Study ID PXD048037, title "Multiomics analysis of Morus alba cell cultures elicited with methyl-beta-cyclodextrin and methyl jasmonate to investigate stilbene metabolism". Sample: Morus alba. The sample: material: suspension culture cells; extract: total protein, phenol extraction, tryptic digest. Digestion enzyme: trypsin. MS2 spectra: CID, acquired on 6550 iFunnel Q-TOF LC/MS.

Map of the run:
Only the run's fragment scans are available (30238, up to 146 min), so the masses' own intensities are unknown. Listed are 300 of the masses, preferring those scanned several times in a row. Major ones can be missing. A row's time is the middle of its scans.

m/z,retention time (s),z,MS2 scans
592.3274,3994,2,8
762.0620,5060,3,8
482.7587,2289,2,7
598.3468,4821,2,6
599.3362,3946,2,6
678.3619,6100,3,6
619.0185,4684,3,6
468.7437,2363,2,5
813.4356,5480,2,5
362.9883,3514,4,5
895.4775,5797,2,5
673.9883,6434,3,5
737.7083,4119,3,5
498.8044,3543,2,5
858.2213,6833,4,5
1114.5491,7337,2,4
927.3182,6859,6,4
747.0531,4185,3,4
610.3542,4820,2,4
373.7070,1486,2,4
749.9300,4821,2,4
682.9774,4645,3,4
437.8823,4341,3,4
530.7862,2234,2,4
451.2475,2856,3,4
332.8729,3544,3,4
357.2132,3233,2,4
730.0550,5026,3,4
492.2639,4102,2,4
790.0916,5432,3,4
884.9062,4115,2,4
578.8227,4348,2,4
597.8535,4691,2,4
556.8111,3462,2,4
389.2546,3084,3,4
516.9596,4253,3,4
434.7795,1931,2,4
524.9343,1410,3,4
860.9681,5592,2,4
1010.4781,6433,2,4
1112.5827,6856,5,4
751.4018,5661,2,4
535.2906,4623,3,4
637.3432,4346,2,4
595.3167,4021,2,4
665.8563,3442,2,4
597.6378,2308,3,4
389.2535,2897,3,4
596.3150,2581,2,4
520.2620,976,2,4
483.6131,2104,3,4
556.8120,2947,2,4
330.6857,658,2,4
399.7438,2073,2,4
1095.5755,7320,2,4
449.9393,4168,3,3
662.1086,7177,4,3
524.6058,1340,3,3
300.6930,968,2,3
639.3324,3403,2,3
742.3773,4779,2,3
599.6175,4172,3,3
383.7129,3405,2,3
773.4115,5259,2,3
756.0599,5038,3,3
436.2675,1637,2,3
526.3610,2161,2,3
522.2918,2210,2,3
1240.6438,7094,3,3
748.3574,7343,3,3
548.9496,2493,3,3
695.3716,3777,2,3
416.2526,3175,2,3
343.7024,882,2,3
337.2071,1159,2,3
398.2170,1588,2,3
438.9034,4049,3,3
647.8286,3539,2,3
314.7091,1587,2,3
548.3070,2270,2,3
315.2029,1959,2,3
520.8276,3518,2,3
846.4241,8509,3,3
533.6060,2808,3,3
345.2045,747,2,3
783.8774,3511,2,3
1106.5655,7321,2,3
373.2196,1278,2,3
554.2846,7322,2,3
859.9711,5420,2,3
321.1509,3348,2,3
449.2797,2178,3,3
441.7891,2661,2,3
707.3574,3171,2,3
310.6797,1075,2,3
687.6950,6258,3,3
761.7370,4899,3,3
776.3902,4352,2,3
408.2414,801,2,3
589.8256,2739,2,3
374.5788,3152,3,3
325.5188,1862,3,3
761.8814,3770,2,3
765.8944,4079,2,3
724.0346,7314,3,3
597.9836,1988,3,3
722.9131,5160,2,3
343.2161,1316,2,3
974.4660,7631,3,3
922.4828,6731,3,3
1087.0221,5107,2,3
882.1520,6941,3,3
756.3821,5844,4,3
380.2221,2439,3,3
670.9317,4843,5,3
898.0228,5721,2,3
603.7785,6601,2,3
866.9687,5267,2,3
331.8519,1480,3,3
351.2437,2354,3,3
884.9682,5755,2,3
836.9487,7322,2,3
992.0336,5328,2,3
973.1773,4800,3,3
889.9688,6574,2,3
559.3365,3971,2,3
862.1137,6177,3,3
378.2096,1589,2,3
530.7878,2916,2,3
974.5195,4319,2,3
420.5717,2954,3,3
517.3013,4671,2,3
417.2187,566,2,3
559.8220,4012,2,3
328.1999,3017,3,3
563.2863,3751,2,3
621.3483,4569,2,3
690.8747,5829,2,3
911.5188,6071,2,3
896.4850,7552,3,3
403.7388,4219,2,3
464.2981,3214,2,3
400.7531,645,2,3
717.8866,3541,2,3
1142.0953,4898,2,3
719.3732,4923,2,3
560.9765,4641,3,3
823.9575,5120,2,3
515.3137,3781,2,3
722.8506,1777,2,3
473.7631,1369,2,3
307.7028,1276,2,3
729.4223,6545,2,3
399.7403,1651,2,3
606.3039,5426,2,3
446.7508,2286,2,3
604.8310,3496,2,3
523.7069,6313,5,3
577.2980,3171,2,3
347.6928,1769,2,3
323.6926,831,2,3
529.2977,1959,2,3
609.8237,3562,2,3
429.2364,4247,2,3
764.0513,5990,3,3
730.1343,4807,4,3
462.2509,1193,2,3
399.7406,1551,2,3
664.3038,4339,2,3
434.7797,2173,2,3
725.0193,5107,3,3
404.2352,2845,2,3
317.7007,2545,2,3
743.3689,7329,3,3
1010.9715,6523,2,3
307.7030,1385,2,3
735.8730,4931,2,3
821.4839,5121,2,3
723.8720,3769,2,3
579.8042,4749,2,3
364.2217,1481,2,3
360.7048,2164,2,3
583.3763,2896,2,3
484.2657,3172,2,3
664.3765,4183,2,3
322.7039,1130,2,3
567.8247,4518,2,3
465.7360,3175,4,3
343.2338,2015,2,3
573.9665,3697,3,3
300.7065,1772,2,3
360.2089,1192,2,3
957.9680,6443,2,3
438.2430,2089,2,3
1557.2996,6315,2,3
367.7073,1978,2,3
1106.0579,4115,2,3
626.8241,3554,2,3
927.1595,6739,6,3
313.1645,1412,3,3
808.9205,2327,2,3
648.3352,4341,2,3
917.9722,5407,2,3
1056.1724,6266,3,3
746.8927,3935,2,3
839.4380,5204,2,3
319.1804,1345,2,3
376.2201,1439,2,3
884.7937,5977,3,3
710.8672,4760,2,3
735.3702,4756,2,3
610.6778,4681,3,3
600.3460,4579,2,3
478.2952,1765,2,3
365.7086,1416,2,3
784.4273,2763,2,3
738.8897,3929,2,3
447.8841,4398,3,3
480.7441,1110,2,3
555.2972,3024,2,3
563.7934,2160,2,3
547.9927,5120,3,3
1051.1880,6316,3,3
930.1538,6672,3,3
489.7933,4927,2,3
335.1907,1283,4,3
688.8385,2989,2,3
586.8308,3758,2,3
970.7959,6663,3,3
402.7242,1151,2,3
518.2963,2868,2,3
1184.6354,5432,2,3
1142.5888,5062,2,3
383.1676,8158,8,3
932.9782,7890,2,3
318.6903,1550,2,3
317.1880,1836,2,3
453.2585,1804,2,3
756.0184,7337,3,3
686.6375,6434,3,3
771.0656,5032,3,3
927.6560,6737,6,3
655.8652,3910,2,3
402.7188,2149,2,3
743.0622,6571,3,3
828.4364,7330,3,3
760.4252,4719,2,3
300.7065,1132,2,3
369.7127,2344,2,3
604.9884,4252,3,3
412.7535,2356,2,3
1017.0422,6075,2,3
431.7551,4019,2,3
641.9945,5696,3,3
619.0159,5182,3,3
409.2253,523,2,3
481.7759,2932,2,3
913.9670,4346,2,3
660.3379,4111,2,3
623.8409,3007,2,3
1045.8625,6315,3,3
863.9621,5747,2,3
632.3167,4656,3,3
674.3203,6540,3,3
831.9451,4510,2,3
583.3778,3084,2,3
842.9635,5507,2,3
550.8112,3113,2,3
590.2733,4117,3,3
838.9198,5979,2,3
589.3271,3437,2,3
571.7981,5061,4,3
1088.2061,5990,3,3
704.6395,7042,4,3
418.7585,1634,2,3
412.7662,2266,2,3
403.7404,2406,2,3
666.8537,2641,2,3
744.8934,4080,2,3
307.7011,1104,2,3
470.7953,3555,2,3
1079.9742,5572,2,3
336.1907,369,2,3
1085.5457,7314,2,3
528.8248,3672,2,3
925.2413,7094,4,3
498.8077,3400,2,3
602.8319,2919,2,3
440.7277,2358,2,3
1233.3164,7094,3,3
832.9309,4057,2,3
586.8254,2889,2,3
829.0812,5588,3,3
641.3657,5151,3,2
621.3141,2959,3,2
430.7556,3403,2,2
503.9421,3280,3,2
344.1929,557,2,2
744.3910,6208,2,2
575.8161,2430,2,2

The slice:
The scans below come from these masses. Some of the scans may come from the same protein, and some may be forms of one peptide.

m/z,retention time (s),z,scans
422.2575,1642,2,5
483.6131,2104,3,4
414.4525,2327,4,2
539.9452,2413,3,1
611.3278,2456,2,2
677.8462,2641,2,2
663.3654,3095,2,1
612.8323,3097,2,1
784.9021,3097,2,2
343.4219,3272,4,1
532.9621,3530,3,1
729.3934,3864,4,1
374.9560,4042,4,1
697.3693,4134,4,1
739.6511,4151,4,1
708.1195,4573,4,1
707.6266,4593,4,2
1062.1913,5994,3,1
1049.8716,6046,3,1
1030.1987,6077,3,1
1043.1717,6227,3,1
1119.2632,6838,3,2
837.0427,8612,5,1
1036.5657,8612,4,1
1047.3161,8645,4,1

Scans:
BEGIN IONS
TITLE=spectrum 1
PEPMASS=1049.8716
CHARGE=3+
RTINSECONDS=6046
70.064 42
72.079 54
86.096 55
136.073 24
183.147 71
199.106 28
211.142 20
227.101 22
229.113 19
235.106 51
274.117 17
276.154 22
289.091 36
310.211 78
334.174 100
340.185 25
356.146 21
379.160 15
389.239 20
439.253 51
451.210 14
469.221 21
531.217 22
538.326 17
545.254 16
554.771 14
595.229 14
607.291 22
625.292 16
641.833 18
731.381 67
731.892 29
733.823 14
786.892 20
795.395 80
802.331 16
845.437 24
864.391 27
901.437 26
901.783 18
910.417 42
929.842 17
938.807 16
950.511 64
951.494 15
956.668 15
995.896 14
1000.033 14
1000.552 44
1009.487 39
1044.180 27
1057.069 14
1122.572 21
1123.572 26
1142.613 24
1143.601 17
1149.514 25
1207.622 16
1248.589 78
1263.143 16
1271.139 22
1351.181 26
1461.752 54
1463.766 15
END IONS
Candidate: YAVIC[Carbamidomethyl]QEN[Deamidated]GLVPIVEPEILVDGPHDIEK
Conf.: 85%
Competing matches: something unlisted [15%]
From: Fructose-bisphosphate aldolase (L484_013807, W9R450, Morus notabilis)
Interpreted peaks: b3 (334.174); y7 (795.395); internal LVP (310.211); b11 (1248.589); internal PI-CO (183.147); y13^2 (731.381); y17^2 (950.511); imm(L/I) (86.096); y13 (1461.752); imm(V) (72.079); internal PIVE (439.253); b2 (235.106); y8 (910.417); imm(P) (70.064); y9 (1009.487); internal EP-CO (199.106); b7 (864.391); prec-NH3^3 (1044.180); y24^2 (1351.181); y10+i (1123.572); b10 (1149.514); internal PEI (340.185); y15^2 (845.437); imm(Y) (136.073); y21^2 (1142.613); b5 (607.291); y23^2 (1271.139); y2 (276.154); internal IC[Carbamidomethyl]QE (531.217); internal EP (227.101); internal EPE (356.146); y10 (1122.572); y3 (389.239); internal PI (211.142); y14-H2O^2 (786.892); y25^3 (938.807); y18^2 (1000.033)

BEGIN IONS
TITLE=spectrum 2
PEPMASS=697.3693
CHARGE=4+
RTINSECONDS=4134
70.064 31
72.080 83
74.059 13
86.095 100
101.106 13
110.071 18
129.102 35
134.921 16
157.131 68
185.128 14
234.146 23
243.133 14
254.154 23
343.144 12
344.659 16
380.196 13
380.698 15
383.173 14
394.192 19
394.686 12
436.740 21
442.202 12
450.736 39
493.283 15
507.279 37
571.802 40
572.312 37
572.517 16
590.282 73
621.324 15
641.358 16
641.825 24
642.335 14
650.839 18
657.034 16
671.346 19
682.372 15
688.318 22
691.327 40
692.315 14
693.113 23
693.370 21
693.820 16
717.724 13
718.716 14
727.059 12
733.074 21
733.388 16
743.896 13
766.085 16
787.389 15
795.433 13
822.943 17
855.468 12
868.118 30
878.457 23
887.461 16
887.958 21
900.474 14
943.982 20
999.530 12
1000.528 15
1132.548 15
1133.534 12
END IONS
Candidate: ALNDHHVLLEGTLLKPNMVTPGSDSK
Conf.: 90%
From: a variant or close relative of Fructose-bisphosphate aldolase (L484_013807, W9R450, Morus notabilis)
Interpreted peaks: imm(L/I) (86.095); imm(V) (72.080); y6 (590.282); a2 (157.131); y7 (691.327); b10^2 (571.802); b8^2 (450.736); b9^2 (507.279); y1-H2O (129.102); imm(P) (70.064); y24^3 (868.118); b12-H2O^2 (641.825); prec-NH3^4 (693.113); y2 (234.146); y17-H2O^2 (878.457); b6 (688.318); prec-NH3^4+i (693.370); b20^3 (733.074); y17^2+i (887.958); y18^2 (943.982); b7^2 (394.192); b12^2 (650.839); imm(H) (110.071); y16^2 (822.943); y17^2 (887.461); b6^2 (344.659); y11 (1132.548); b7 (787.389); y19^2 (1000.528); internal LE (243.133); b8 (900.474); b2 (185.128); b12-NH3^2 (642.335); y14^2 (743.896); imm(K) (101.106); y1^2 (74.059); internal PNM (343.144)

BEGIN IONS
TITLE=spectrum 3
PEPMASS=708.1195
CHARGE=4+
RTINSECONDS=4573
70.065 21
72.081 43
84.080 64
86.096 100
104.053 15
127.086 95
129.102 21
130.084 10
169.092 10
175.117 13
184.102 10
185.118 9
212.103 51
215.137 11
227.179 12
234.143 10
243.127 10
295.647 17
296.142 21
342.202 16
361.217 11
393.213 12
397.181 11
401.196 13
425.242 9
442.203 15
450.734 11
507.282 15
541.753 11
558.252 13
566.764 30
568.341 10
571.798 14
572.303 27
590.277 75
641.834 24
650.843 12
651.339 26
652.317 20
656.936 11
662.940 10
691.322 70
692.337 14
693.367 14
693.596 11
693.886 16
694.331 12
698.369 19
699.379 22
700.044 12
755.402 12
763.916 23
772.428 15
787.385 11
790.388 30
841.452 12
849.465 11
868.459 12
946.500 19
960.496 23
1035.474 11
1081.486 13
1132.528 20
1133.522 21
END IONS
Candidate: ALNDHHVLLEGTLLK[Carbamyl]PNMVTPGSDSK
Conf.: 40%
Competing matches: something unlisted [60%]
From: a variant or close relative of Fructose-bisphosphate aldolase (L484_013807, W9R450, Morus notabilis), if the peptide is right
Interpreted peaks: imm(L/I) (86.096); y6 (590.277); y7 (691.322); imm(K-NH3) (84.080); internal PN (212.103); imm(V) (72.081); y11^2 (566.764); y8 (790.388); b12-H2O^2 (641.834); b14^2 (763.916); y1-H2O (129.102); imm(P) (70.065); y11+i (1133.522); y12^2 (652.317); y11 (1132.528); b13-H2O^2 (698.369); b17-NH3^2 (946.500); y6^2 (295.647); imm(M) (104.053); b9^2 (507.282); b10^2 (571.798); y11-NH3^2 (558.252); b12^2 (650.843); b14-NH3^2 (755.402); b8^2 (450.734); y10 (1035.474); internal TL (215.137); b7 (787.385); b15^2 (849.465); y1-NH3 (130.084); y2 (234.143)

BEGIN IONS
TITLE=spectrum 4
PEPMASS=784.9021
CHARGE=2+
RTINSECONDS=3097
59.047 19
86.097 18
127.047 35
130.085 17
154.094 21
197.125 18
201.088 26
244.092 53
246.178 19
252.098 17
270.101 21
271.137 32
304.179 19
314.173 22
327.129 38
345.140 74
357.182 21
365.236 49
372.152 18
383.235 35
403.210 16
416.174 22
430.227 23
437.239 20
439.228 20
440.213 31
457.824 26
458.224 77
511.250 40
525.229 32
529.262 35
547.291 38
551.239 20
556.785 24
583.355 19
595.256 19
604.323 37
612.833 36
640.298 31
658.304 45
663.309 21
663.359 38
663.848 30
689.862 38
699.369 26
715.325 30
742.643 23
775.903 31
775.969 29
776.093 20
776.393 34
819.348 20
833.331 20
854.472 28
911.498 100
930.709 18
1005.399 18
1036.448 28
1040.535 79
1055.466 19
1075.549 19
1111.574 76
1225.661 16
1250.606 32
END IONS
Candidate: GDATLAEGAAESLHVK
Conf.: 99%
From: Fructose-bisphosphate aldolase (L484_013807, W9R450, Morus notabilis)
Interpreted peaks: y9 (911.498); y10 (1040.535); b5 (458.224); y11 (1111.574); b4 (345.140); b3 (244.092); b7 (658.304); b6-H2O (511.250); y13^2 (663.359); b4-H2O (327.129); y12-NH3^2 (604.323); y12^2 (612.833); y3 (383.235); b6 (529.262); b7-H2O (640.298); b5-H2O (440.213); b8 (715.325); y8 (854.472); internal AE (201.088); a5 (430.227); internal LAE (314.173); y2 (246.178); y5 (583.355); b12-H2O (1055.466); imm(L/I) (86.097); y1-NH3 (130.085)

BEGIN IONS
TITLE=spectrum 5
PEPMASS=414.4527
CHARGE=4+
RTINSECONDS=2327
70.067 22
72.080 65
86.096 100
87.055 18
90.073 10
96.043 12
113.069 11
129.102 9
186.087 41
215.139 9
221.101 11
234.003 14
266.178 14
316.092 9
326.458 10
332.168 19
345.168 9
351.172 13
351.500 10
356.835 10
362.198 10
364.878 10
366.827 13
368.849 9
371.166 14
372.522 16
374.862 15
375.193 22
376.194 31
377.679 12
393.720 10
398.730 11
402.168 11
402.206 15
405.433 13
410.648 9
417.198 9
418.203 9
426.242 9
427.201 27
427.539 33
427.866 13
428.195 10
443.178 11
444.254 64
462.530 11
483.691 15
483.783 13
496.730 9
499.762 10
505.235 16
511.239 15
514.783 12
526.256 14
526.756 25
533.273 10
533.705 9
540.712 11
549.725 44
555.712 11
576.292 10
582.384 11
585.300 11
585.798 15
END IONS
Candidate: unassigned

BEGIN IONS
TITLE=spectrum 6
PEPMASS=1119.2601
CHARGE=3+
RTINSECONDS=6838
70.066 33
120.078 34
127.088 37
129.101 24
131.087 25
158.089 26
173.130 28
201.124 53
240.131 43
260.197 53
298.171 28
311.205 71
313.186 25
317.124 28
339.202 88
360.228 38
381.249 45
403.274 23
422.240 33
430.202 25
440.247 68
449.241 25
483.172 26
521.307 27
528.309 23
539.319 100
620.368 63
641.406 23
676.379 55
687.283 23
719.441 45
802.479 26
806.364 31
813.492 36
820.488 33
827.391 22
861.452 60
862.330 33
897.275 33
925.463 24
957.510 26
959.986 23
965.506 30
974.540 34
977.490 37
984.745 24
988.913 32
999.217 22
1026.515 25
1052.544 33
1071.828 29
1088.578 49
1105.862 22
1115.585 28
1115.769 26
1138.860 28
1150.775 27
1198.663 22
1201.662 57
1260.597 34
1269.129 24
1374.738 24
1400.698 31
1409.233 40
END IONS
Candidate: TVPAAVPAIVFLSGGQSEEEATLNLNAMNK[Carbamyl]LK
Conf.: 30%
Competing matches: something unlisted [70%]
From: Fructose-bisphosphate aldolase (L484_013807, W9R450, Morus notabilis), if the peptide is right
Interpreted peaks: b6 (539.319); internal VPAA (339.202); b5 (440.247); y7 (861.452); y10 (1201.662); y5 (676.379); y2 (260.197); b2 (201.124); y9 (1088.578); internal VPAI (381.249); internal PAA (240.131); y26^2 (1409.233); internal IVF (360.228); y8 (974.540); imm(F) (120.078); imm(P) (70.066); y30^3 (1052.544); b5-H2O (422.240); b9 (820.488); y26-NH3^2 (1400.698); internal NAM (317.124); b3 (298.171); a2 (173.130); b6-H2O (521.307); b9-H2O (802.479); y8-NH3 (957.510); y1-H2O (129.101); y4-NH3 (528.309)

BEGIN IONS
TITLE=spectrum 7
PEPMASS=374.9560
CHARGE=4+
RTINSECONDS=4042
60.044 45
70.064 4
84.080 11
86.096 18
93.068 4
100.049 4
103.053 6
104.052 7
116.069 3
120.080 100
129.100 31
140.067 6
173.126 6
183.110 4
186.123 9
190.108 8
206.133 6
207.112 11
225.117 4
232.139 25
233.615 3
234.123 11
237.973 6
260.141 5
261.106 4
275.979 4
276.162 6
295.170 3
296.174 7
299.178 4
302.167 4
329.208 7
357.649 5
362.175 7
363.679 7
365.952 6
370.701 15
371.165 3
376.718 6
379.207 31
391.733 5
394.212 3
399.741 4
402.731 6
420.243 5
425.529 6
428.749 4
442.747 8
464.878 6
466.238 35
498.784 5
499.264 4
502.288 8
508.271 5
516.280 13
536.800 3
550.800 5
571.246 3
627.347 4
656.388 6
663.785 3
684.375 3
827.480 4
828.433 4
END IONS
Candidate: GKKPWSLSFSFGR
Conf.: 99%
From: Fructose-bisphosphate aldolase (L484_013807, W9R450, Morus notabilis)
Interpreted peaks: imm(F) (120.080); imm(S) (60.044); y4 (466.238); y3 (379.207); y2 (232.139); imm(L/I) (86.096); prec-NH3^4 (370.701); b9^2 (516.280); imm(K-NH3) (84.080); b2 (186.123); y3^2 (190.108); b8^2 (442.747); y3-NH3 (362.175); a6 (656.388); b10-H2O^2 (550.800); b5^2 (299.178); imm(P) (70.064); internal KPWS (499.264); b6 (684.375)

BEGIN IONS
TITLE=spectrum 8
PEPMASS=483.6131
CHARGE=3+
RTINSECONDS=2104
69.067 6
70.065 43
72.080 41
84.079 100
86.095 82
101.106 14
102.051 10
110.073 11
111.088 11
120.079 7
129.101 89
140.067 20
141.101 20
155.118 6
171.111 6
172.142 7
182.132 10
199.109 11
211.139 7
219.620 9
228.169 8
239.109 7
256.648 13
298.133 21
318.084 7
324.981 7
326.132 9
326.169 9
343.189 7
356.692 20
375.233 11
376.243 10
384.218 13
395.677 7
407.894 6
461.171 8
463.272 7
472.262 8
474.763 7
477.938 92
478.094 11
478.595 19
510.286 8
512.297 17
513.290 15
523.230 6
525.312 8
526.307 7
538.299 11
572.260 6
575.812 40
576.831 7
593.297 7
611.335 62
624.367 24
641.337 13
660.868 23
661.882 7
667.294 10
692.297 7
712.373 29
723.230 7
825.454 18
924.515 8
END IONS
Candidate: KVAPEVIAEHTVR
Conf.: 99%
From: Fructose-bisphosphate aldolase (L484_013807, W9R450, Morus notabilis)
Interpreted peaks: imm(K-NH3) (84.079); prec-NH3^3 (477.938); imm(L/I) (86.095); y11^2 (611.335); imm(P) (70.065); imm(V) (72.080); y10^2 (575.812); y6 (712.373); b6 (624.367); y12^2 (660.868); b3-H2O^2 (141.101); y6^2 (356.692); y7 (825.454); y4 (512.297); a1 (101.106); y5 (641.337); y4^2 (256.648); y3 (375.233); imm(H) (110.073); internal PEV (326.169); b2 (228.169); y8 (924.515); b5 (525.312); internal VA (171.111)

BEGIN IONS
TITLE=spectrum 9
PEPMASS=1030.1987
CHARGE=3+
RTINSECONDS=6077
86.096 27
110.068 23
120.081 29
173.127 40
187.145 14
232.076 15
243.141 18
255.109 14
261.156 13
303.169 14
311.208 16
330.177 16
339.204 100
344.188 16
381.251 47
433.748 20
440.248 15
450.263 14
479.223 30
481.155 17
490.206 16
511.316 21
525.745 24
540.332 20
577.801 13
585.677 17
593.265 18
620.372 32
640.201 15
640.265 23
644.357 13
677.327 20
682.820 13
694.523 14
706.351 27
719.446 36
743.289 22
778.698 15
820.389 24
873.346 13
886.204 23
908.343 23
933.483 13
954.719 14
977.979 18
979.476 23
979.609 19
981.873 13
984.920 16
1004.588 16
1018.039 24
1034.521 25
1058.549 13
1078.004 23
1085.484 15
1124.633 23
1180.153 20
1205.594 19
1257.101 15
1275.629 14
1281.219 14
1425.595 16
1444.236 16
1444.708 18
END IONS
Candidate: TVPAAVPAIVFLSGGQSEEEATLNLNAM[Oxidation]NK with an M+1 precursor
Conf.: 85%
Competing matches: something unlisted [15%]
From: Fructose-bisphosphate aldolase (L484_013807, W9R450, Morus notabilis)
Interpreted peaks: a2 (173.127); y4 (479.223); imm(F) (120.081); y6 (706.351); imm(L/I) (86.096); y9 (1034.521); y7 (820.389); y2-H2O (243.141); y5 (593.265); y3-CH4SO (344.188); y28^2 (1444.236); b5 (440.248); y2 (261.156); y8 (933.483)

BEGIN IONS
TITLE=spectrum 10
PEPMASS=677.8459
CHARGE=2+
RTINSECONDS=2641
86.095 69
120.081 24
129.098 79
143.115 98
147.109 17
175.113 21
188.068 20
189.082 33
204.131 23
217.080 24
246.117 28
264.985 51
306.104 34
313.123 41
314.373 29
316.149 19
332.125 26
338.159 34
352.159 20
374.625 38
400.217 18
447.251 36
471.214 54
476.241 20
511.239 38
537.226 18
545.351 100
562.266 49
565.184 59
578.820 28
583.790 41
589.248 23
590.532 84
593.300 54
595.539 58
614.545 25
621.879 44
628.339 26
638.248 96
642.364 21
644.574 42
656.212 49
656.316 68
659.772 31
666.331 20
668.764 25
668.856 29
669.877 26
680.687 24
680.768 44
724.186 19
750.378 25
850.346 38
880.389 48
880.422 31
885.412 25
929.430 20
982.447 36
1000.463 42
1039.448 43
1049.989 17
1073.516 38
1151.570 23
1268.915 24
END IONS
Candidate: GILAADESTGTIGK with a sodium ion in place of a proton (+21.982 Da) (unlocalised)
Conf.: 30%
Competing matches: something unlisted [70%]
From: Fructose-bisphosphate aldolase (L484_013807, W9R450, Morus notabilis), if the peptide is right
Interpreted peaks: imm(L/I) (86.095); b9 (880.389); y10 (1000.463); y12-H2O^2 (583.790); y10-H2O (982.447); prec-H2O^2 (668.856); y2 (204.131); b12 (1151.570); y9 (929.430)

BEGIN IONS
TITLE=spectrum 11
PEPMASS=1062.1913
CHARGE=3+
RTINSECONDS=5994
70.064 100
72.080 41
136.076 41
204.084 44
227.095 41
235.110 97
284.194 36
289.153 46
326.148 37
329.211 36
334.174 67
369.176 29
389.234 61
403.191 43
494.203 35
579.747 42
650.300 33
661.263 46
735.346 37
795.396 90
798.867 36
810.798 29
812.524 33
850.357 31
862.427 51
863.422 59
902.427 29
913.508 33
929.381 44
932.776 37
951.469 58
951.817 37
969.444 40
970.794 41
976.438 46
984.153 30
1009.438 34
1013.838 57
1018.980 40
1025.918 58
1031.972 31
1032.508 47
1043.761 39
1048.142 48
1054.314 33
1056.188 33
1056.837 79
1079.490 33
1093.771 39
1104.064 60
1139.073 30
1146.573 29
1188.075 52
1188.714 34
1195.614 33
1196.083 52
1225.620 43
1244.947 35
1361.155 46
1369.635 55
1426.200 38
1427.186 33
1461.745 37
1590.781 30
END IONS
Candidate: YAVIC[Carbamidomethyl]QENGLVPIVEPEILVDGPHDIEK and a calcium ion in place of two protons (+37.947 Da), position not fixed by the fragments
Conf.: 40%
Competing matches: something unlisted [60%]
From: Fructose-bisphosphate aldolase (L484_013807, W9R450, Morus notabilis), if the peptide is right
Interpreted peaks: imm(P) (70.064); b2 (235.110); y7 (795.396); b3 (334.174); y3 (389.234); y20^2 (1104.064); y24^2 (1369.635); y24-NH3^2 (1361.155); y22^2 (1225.620); imm(Y) (136.076); imm(V) (72.080); y25^2 (1426.200); b6 (735.346); y13 (1461.745); internal AVI (284.194); prec-H2O^3 (1056.188); y26^3 (984.153); internal VDGP (369.176)

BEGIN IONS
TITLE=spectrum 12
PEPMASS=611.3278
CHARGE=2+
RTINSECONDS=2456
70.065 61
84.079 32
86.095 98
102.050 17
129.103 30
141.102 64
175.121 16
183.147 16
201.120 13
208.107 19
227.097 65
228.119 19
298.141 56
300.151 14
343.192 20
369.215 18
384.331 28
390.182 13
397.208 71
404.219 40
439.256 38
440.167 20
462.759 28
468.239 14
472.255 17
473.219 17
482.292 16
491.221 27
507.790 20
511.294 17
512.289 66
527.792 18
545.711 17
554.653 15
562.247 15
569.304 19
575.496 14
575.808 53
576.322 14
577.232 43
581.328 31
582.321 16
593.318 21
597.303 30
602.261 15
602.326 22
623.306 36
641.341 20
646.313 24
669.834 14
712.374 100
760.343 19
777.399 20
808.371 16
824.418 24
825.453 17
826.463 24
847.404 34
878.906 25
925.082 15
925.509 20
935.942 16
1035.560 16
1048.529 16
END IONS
Against scan 8, this peptide measures about 227.18 Da lighter. Recurring here: scan 8's y4, y5, y6, y7 and y10^2. Moved by the same mass: scan 8's b5 to 298.141 (b3 here).
Candidate: APEVIAEHTVR
Conf.: 90%
From: Fructose-bisphosphate aldolase (L484_013807, W9R450, Morus notabilis)
Interpreted peaks: y6 (712.374); imm(L/I) (86.095); b4 (397.208); y4 (512.289); a2 (141.102); imm(P) (70.065); b3 (298.141); y10^2 (575.808); internal PEVI (439.256); b6 (581.328); y8^2 (462.759); prec-H2O^2 (602.326); y5 (641.341); a4 (369.215); y7 (825.453); y9-H2O (1035.560); y1 (175.121)

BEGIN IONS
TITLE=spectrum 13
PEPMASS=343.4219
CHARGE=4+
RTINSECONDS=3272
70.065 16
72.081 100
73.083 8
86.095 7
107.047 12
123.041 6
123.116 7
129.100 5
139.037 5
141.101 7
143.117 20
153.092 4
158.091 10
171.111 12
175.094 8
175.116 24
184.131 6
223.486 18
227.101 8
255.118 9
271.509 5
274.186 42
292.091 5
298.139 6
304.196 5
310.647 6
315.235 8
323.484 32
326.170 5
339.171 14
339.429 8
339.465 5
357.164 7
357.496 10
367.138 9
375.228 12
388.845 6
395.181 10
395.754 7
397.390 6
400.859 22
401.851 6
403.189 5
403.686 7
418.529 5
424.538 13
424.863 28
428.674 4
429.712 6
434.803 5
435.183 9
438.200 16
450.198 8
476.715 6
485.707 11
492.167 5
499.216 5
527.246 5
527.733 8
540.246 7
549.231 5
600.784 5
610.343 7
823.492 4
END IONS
Candidate: VAPEVVAEYTVR and a calcium ion in place of two protons (+37.947 Da), position not fixed by the fragments
Conf.: 40%
Competing matches: something unlisted [60%]
From: a variant or close relative of Fructose-bisphosphate aldolase (L484_013807, W9R450, Morus notabilis), if the peptide is right
Interpreted peaks: imm(V) (72.081); y2 (274.186); y1 (175.116); a2 (143.117); imm(P) (70.065); y7^2 (438.200); prec-NH3^4 (339.171); y3 (375.228); b2 (171.111); y1-NH3 (158.091); imm(V)+i (73.083); internal APE (298.139); y10^2 (600.784); internal PEV (326.170)

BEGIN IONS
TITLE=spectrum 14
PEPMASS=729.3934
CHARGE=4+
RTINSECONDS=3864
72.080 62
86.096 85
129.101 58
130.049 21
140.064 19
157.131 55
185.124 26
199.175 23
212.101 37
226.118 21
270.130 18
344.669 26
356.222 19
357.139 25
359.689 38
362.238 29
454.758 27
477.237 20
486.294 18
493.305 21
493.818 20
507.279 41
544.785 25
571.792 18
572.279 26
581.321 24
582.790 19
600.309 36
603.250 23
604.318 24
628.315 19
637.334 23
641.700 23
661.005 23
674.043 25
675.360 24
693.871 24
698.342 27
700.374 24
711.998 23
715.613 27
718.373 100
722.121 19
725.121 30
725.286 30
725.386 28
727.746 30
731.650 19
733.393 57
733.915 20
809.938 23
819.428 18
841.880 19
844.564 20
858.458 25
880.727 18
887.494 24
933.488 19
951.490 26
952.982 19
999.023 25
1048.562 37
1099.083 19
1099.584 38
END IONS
Compared with scan 2, this peptide measures about 128.10 Da heavier. Recurring here: that scan's b2, b9^2 and b10^2. Shifted by that mass, divided by the ion's charge: scan 2's y2 to 362.238 (y3 here), y6 to 718.373 (y7 here), y7 to 819.428 (y8 here), y17^2 to 951.490 (y18^2 here).
Candidate: ALNDHHVLLEGTLLKPNMVTPGSDSKK
Conf.: 90%
From: a variant or close relative of Fructose-bisphosphate aldolase (L484_013807, W9R450, Morus notabilis)
Interpreted peaks: y7 (718.373); imm(L/I) (86.096); imm(V) (72.080); y1-H2O (129.101); a2 (157.131); b9^2 (507.279); b20^2+i (1099.584); y7^2 (359.689); b19^2 (1048.562); b11^2 (600.309); prec-NH3^4 (725.121); y3 (362.238); b2 (185.124); y18^2 (951.490); internal PGSD (357.139); y16^2 (858.458); b18^2 (999.023); y7-H2O (700.374); b20^2 (1099.083); y8 (819.428); b10^2 (571.792)

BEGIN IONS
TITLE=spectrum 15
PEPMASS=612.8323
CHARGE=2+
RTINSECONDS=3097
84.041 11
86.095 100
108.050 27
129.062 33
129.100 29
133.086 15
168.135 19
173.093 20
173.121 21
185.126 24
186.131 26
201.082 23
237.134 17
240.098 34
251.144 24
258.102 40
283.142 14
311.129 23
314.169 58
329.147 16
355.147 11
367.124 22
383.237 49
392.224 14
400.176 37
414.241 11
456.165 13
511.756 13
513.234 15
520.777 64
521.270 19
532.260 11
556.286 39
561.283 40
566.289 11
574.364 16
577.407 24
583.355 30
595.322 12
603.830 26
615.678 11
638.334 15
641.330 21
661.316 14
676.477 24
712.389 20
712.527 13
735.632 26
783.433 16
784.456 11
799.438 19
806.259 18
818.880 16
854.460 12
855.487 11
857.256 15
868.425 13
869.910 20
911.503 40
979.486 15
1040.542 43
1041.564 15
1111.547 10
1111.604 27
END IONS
Relative to scan 4, the neutral mass is about 344.14 Da lighter. Recurring here: that scan's y3, y5, y8, y9 and y10. Moved by the same mass: that scan's b6 to 185.126 (b2 here), b7 to 314.169 (b3 here).
Candidate: LAEGAAESLHVK
Conf.: 99%
From: Fructose-bisphosphate aldolase (L484_013807, W9R450, Morus notabilis)
Interpreted peaks: imm(L/I) (86.095); y10^2 (520.777); b3 (314.169); y3 (383.237); y10 (1040.542); y9 (911.503); y11^2 (556.286); y5 (583.355); prec-H2O^2 (603.830); b2 (185.126); y6 (712.389); y7 (783.433); internal AEGA (329.147); b10 (979.486); y7^2 (392.224); y8 (854.460)

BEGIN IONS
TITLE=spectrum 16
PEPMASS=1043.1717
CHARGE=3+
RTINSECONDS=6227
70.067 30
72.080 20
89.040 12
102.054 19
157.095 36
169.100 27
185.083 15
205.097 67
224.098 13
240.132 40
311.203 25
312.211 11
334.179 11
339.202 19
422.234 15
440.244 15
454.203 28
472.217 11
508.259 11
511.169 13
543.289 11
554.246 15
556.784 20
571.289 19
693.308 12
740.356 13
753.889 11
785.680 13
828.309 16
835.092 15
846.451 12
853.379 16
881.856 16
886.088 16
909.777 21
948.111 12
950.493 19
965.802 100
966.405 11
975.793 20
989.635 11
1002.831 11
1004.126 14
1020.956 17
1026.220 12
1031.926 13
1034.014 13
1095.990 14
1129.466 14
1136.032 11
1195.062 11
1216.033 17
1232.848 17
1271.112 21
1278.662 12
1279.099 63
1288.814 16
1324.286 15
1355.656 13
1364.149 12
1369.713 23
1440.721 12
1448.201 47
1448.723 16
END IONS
Candidate: none found

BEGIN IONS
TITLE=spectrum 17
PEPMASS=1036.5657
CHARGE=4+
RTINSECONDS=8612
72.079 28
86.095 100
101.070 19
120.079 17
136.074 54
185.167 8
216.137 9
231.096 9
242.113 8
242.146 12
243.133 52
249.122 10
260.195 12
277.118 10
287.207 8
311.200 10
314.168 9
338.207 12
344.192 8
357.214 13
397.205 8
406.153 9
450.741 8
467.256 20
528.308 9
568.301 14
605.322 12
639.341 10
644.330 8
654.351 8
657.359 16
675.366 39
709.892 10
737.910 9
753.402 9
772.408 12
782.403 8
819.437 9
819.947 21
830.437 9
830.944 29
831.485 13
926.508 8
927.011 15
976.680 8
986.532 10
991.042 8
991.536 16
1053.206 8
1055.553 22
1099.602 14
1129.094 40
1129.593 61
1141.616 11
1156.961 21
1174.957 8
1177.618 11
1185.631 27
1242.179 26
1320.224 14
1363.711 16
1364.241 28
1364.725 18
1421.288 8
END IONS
Candidate: ELLFTAPGALQYLSGVILFEETLYQSTAAGKPFVEVLK
Conf.: 90%
From: a variant or close relative of Fructose-bisphosphate aldolase (L484_013807, W9R450, Morus notabilis)
Interpreted peaks: imm(L/I) (86.095); y20^2+i (1129.593); imm(Y) (136.074); b2 (243.133); y20^2 (1129.094); b6 (675.366); imm(V) (72.079); y21^2 (1185.631); y22^2 (1242.179); y19^2 (1055.553); y32^3 (1156.961); internal PGALQ (467.256); imm(Q) (101.070); imm(F) (120.079); y25^2 (1363.711); y18^2+i (991.536); b6-H2O (657.359); y17^2+i (927.011); y24^2 (1320.224); y7 (831.485); internal LSGV (357.214); y2 (260.195); b3-H2O (338.207); b7 (772.408); b11 (1141.616); internal FT (249.122); internal FE (277.118); internal ET (231.096); y15^2 (819.437); y14^2 (737.910); y17^2 (926.508); y18^2 (991.042)

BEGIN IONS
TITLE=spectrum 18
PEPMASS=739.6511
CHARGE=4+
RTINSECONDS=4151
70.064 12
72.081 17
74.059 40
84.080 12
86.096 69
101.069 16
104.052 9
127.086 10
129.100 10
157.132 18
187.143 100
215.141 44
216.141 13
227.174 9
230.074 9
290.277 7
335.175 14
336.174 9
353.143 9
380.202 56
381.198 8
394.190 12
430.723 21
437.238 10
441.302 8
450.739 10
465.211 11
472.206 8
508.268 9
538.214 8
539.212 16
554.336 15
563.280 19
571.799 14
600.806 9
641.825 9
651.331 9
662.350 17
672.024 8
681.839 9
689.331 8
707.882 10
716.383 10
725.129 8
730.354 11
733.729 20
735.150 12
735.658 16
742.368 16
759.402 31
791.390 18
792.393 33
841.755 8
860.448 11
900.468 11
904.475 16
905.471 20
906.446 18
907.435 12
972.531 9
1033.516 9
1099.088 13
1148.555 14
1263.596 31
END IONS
Candidate: ALNDHHVLLEGTLLKPNMVTPGSEAKK[Carbamyl]
Conf.: 25%
Competing matches: ALNDHHVLLEGTLLKPNMVTPGSEAK[Carbamyl]K [15%]; something unlisted [60%]
Localization is not certain.
From: Fructose-bisphosphate aldolase (L484_013807, W9R450, Morus notabilis), if the peptide is right
Interpreted peaks (best match): imm(L/I) (86.096); y7^2 (380.202); imm(T) (74.059); y7 (759.402); y8^2 (430.723); b10-NH3^2 (563.280); a2 (157.132); y6 (662.350); imm(V) (72.081); y7-NH3 (742.368); b10^2 (571.799); b20^2 (1099.088); b7^2 (394.190); prec-H2O^4 (735.150); imm(K-NH3) (84.080); imm(P) (70.064); b8 (900.468); y8 (860.448); b8^2 (450.739); y12^2 (651.331); imm(M) (104.052); b12-H2O^2 (641.825)

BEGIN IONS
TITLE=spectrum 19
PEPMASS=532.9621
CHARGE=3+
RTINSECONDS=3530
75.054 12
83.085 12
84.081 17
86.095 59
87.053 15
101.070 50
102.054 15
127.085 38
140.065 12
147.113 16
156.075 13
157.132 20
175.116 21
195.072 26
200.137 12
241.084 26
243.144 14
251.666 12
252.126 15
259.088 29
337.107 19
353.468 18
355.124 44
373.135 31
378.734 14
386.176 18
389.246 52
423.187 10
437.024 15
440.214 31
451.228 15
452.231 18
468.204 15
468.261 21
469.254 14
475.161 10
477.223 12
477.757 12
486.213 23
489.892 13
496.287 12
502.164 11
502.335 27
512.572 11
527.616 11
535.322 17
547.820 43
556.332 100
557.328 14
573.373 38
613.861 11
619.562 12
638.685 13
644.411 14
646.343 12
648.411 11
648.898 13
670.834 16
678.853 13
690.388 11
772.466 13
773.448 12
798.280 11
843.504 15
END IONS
Candidate: EENIPK[Carbamyl]AQAALLTR
Conf.: 90%
From: Fructose-bisphosphate aldolase (L484_013807, W9R450, Morus notabilis)
Interpreted peaks: y10^2 (556.332); imm(L/I) (86.095); y3 (389.246); imm(Q) (101.070); b3-H2O (355.124); y10-NH3^2 (547.820); y5 (573.373); b3 (373.135); b2 (259.088); y4 (502.335); b2-H2O (241.084); b4 (486.213); y1 (175.116); y8 (843.504); a1 (102.054); b4-H2O (468.204); y6 (644.411); internal K[Carbamyl]A (243.144); y7 (772.466); internal NIPK[Carbamyl] (496.287); y4^2 (251.666)

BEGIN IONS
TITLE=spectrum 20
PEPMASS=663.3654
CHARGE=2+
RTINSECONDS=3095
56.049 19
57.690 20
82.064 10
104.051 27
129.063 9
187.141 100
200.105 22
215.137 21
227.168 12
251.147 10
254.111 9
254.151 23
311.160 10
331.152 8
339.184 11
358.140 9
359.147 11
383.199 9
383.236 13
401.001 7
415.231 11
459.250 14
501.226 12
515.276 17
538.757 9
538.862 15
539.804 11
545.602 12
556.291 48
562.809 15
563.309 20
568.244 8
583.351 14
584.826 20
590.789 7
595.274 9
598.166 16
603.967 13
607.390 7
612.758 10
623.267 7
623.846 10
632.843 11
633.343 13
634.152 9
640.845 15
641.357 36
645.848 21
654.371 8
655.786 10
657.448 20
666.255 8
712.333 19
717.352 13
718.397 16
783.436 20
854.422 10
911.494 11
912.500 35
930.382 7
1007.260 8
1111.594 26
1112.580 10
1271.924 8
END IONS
Candidate: no peptide assigned

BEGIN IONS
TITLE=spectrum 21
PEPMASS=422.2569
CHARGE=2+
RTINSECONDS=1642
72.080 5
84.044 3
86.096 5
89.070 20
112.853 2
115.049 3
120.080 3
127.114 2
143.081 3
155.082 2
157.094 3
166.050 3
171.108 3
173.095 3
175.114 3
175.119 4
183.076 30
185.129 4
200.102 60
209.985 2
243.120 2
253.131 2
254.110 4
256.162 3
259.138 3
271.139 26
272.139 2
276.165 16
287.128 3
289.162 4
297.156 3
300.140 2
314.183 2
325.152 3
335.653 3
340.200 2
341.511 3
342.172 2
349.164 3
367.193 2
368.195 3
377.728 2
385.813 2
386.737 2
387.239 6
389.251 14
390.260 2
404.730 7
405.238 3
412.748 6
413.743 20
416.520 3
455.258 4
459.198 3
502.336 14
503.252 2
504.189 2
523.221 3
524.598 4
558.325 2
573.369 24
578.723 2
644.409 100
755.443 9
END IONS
Relative to scan 19, the neutral mass is about 753.37 Da lighter. The peaks in common include scan 19's y1, y3, y4, y5 and y6.
Candidate: AQAALLTR
Conf.: 99%
From: Fructose-bisphosphate aldolase (L484_013807, W9R450, Morus notabilis)
Interpreted peaks: y6 (644.409); b2 (200.102); b2-NH3 (183.076); b3 (271.139); y5 (573.369); prec-NH3^2 (413.743); y2 (276.165); y3 (389.251); y4 (502.336); y7-NH3 (755.443); imm(L/I) (86.096); b3-NH3 (254.110); y1 (175.119); internal AL (185.129); b5 (455.258); y2-NH3 (259.138); b4-NH3 (325.152); internal AA (143.081); imm(Q-NH3) (84.044); y7-H2O^2 (377.728); b4 (342.172); b3-H2O (253.131); a4 (314.183); y7^2 (386.737)

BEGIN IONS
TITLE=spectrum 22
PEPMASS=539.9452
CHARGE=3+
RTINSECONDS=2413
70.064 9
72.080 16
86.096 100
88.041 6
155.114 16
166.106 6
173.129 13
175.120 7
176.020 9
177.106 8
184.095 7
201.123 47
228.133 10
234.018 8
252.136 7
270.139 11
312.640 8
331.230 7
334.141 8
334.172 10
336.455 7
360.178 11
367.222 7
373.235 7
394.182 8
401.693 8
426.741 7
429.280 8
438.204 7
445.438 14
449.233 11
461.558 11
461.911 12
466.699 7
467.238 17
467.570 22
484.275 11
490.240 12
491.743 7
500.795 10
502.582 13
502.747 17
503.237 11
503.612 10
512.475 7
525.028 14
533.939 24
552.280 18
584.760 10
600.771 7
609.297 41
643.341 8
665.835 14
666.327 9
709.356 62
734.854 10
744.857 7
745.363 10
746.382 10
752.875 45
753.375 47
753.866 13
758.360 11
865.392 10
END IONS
Candidate: LSSINVEN[Deamidated]VESNRR
Conf.: 70%
Competing matches: LSSINVENVESN[Deamidated]RR [20%]
Localization is not certain.
From: Fructose-bisphosphate aldolase (L484_013807, W9R450, Morus notabilis)
Interpreted peaks (best match): imm(L/I) (86.096); y12^2 (709.356); b2 (201.123); y13^2+i (753.375); y13^2 (752.875); y10^2 (609.297); prec-H2O^3 (533.939); y9^2 (552.280); y8^2 (502.747); imm(V) (72.080); y11^2 (665.835); a2 (173.129); internal IN (228.133); y1 (175.120)

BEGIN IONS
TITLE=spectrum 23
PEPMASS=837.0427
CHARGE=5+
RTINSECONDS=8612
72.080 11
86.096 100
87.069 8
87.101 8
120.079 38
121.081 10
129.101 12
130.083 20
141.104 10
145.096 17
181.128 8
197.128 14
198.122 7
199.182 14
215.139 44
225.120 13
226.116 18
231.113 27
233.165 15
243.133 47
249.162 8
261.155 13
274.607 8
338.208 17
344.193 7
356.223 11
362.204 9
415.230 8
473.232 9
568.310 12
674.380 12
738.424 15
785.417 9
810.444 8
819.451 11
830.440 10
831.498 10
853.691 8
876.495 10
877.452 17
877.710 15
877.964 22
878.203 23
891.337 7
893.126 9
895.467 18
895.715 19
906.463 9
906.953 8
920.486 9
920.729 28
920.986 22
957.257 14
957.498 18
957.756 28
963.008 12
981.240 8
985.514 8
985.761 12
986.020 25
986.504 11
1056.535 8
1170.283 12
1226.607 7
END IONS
Candidate: none found

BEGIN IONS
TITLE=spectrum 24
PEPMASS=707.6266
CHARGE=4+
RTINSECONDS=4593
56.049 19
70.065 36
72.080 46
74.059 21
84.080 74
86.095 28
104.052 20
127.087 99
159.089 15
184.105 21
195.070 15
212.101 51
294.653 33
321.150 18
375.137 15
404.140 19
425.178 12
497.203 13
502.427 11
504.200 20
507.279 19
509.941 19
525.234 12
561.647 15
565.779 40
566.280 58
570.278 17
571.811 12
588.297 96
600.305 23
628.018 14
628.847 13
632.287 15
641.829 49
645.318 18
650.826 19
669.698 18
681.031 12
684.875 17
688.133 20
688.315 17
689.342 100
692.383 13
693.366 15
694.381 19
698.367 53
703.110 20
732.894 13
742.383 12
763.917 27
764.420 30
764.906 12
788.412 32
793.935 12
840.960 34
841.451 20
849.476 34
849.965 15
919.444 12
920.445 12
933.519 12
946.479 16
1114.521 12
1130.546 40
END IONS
Candidate: ALNDHHVLLEGTLLK[Carbamyl]PNMVTPGSEAK
Conf.: 90%
From: Fructose-bisphosphate aldolase (L484_013807, W9R450, Morus notabilis)
Interpreted peaks: y7 (689.342); y6 (588.297); imm(K-NH3) (84.080); b13-H2O^2 (698.367); internal PN (212.101); b12-H2O^2 (641.829); imm(V) (72.080); y11 (1130.546); y11^2 (565.779); imm(P) (70.065); b15-NH3^2 (840.960); b15^2 (849.476); y6^2 (294.653); y8 (788.412); y14^2 (764.420); imm(L/I) (86.095); b14^2 (763.917); b11^2 (600.305); y1^2 (74.059); internal PN-CO (184.105); imm(M) (104.052); prec-H2O^4 (703.110); b12^2 (650.826); y14^3 (509.941); b9^2 (507.279); y6-H2O (570.278); b6 (688.315); y19^3 (681.031); y9+i (920.445); y9 (919.444); b10^2 (571.811)

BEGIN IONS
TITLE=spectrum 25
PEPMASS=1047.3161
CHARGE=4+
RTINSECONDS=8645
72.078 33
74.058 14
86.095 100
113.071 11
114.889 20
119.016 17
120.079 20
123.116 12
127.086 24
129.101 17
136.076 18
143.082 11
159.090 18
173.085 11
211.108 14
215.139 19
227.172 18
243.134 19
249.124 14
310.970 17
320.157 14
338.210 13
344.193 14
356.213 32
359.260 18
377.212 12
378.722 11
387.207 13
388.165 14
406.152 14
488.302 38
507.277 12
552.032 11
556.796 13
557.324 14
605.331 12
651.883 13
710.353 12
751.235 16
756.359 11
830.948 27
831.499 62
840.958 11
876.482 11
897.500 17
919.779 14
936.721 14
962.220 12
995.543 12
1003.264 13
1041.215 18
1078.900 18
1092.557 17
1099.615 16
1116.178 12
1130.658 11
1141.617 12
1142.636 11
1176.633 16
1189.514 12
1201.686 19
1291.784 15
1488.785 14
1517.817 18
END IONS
Candidate: ELLFTAPGALQYLSGVILFEETLYQSTAAGK[Carbamyl]PFVEVLK
Conf.: 35%
Competing matches: something unlisted [65%]
From: a variant or close relative of Fructose-bisphosphate aldolase (L484_013807, W9R450, Morus notabilis), if the peptide is right
Interpreted peaks: imm(L/I) (86.095); y7 (831.499); y4 (488.302); imm(V) (72.078); b3 (356.213); imm(F) (120.079); b2 (243.134); y11 (1201.686); a2 (215.139); y3 (359.260); y14 (1517.817); imm(Y) (136.076); y1-H2O (129.101); y16^2 (897.500); internal FT (249.124); internal FTA (320.157); y10-NH3^2 (557.324); internal PFV (344.193); y12^2 (651.883); b3-H2O (338.210); b11 (1141.617); b10-H2O (995.543); internal AA (143.082); y10 (1130.658); y15^2 (840.958)

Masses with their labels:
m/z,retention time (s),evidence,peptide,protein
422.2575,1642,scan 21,AQAALLTR,Fructose-bisphosphate aldolase (W9R450)
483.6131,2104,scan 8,KVAPEVIAEHTVR,Fructose-bisphosphate aldolase (W9R450)
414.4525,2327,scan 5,unlabelled,-
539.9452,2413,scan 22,LSSINVEN[Deamidated]VESNRR (site uncertain),Fructose-bisphosphate aldolase (W9R450)
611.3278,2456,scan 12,APEVIAEHTVR,Fructose-bisphosphate aldolase (W9R450)
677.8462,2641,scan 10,"GILAADESTGTIGK and a sodium ion in place of a proton (+21.982 Da), position not fixed by the fragments (only a guess)","Fructose-bisphosphate aldolase (W9R450), if the peptide is right"
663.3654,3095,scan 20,unlabelled,-
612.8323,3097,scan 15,LAEGAAESLHVK,Fructose-bisphosphate aldolase (W9R450)
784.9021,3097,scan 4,GDATLAEGAAESLHVK,Fructose-bisphosphate aldolase (W9R450)
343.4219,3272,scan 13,VAPEVVAEYTVR with a calcium ion in place of two protons (+37.947 Da) (unlocalised) (only a guess),"a variant or close relative of Fructose-bisphosphate aldolase (W9R450), if the peptide is right"
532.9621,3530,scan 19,EENIPK[Carbamyl]AQAALLTR,Fructose-bisphosphate aldolase (W9R450)
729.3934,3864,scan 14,ALNDHHVLLEGTLLKPNMVTPGSDSKK,a variant or close relative of Fructose-bisphosphate aldolase (W9R450)
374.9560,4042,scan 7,GKKPWSLSFSFGR,Fructose-bisphosphate aldolase (W9R450)
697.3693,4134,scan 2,ALNDHHVLLEGTLLKPNMVTPGSDSK,a variant or close relative of Fructose-bisphosphate aldolase (W9R450)
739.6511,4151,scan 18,ALNDHHVLLEGTLLKPNMVTPGSEAKK[Carbamyl] (only a guess),"Fructose-bisphosphate aldolase (W9R450), if the peptide is right"
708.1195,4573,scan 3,ALNDHHVLLEGTLLK[Carbamyl]PNMVTPGSDSK (only a guess),"a variant or close relative of Fructose-bisphosphate aldolase (W9R450), if the peptide is right"
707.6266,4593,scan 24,ALNDHHVLLEGTLLK[Carbamyl]PNMVTPGSEAK,Fructose-bisphosphate aldolase (W9R450)
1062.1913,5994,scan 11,"YAVIC[Carbamidomethyl]QENGLVPIVEPEILVDGPHDIEK and a calcium ion in place of two protons (+37.947 Da), position not fixed by the fragments (only a guess)","Fructose-bisphosphate aldolase (W9R450), if the peptide is right"
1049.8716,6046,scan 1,YAVIC[Carbamidomethyl]QEN[Deamidated]GLVPIVEPEILVDGPHDIEK,Fructose-bisphosphate aldolase (W9R450)
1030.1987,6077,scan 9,TVPAAVPAIVFLSGGQSEEEATLNLNAM[Oxidation]NK with an M+1 precursor,Fructose-bisphosphate aldolase (W9R450)
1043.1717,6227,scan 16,unlabelled,-
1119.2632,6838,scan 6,TVPAAVPAIVFLSGGQSEEEATLNLNAMNK[Carbamyl]LK (only a guess),"Fructose-bisphosphate aldolase (W9R450), if the peptide is right"
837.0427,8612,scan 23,unlabelled,-
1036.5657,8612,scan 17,ELLFTAPGALQYLSGVILFEETLYQSTAAGKPFVEVLK,a variant or close relative of Fructose-bisphosphate aldolase (W9R450)
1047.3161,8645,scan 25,ELLFTAPGALQYLSGVILFEETLYQSTAAGK[Carbamyl]PFVEVLK (only a guess),"a variant or close relative of Fructose-bisphosphate aldolase (W9R450), if the peptide is right"

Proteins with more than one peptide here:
- Scans 1, 2, 4, 7, 8, 9, 12, 14, 15, 17, 19, 21, 22 and 24: 14 peptides of Fructose-bisphosphate aldolase (L484_013807, W9R450, Morus notabilis) or of its close relatives. Scans 3, 6, 10, 11, 13, 18 and 25 may belong here too.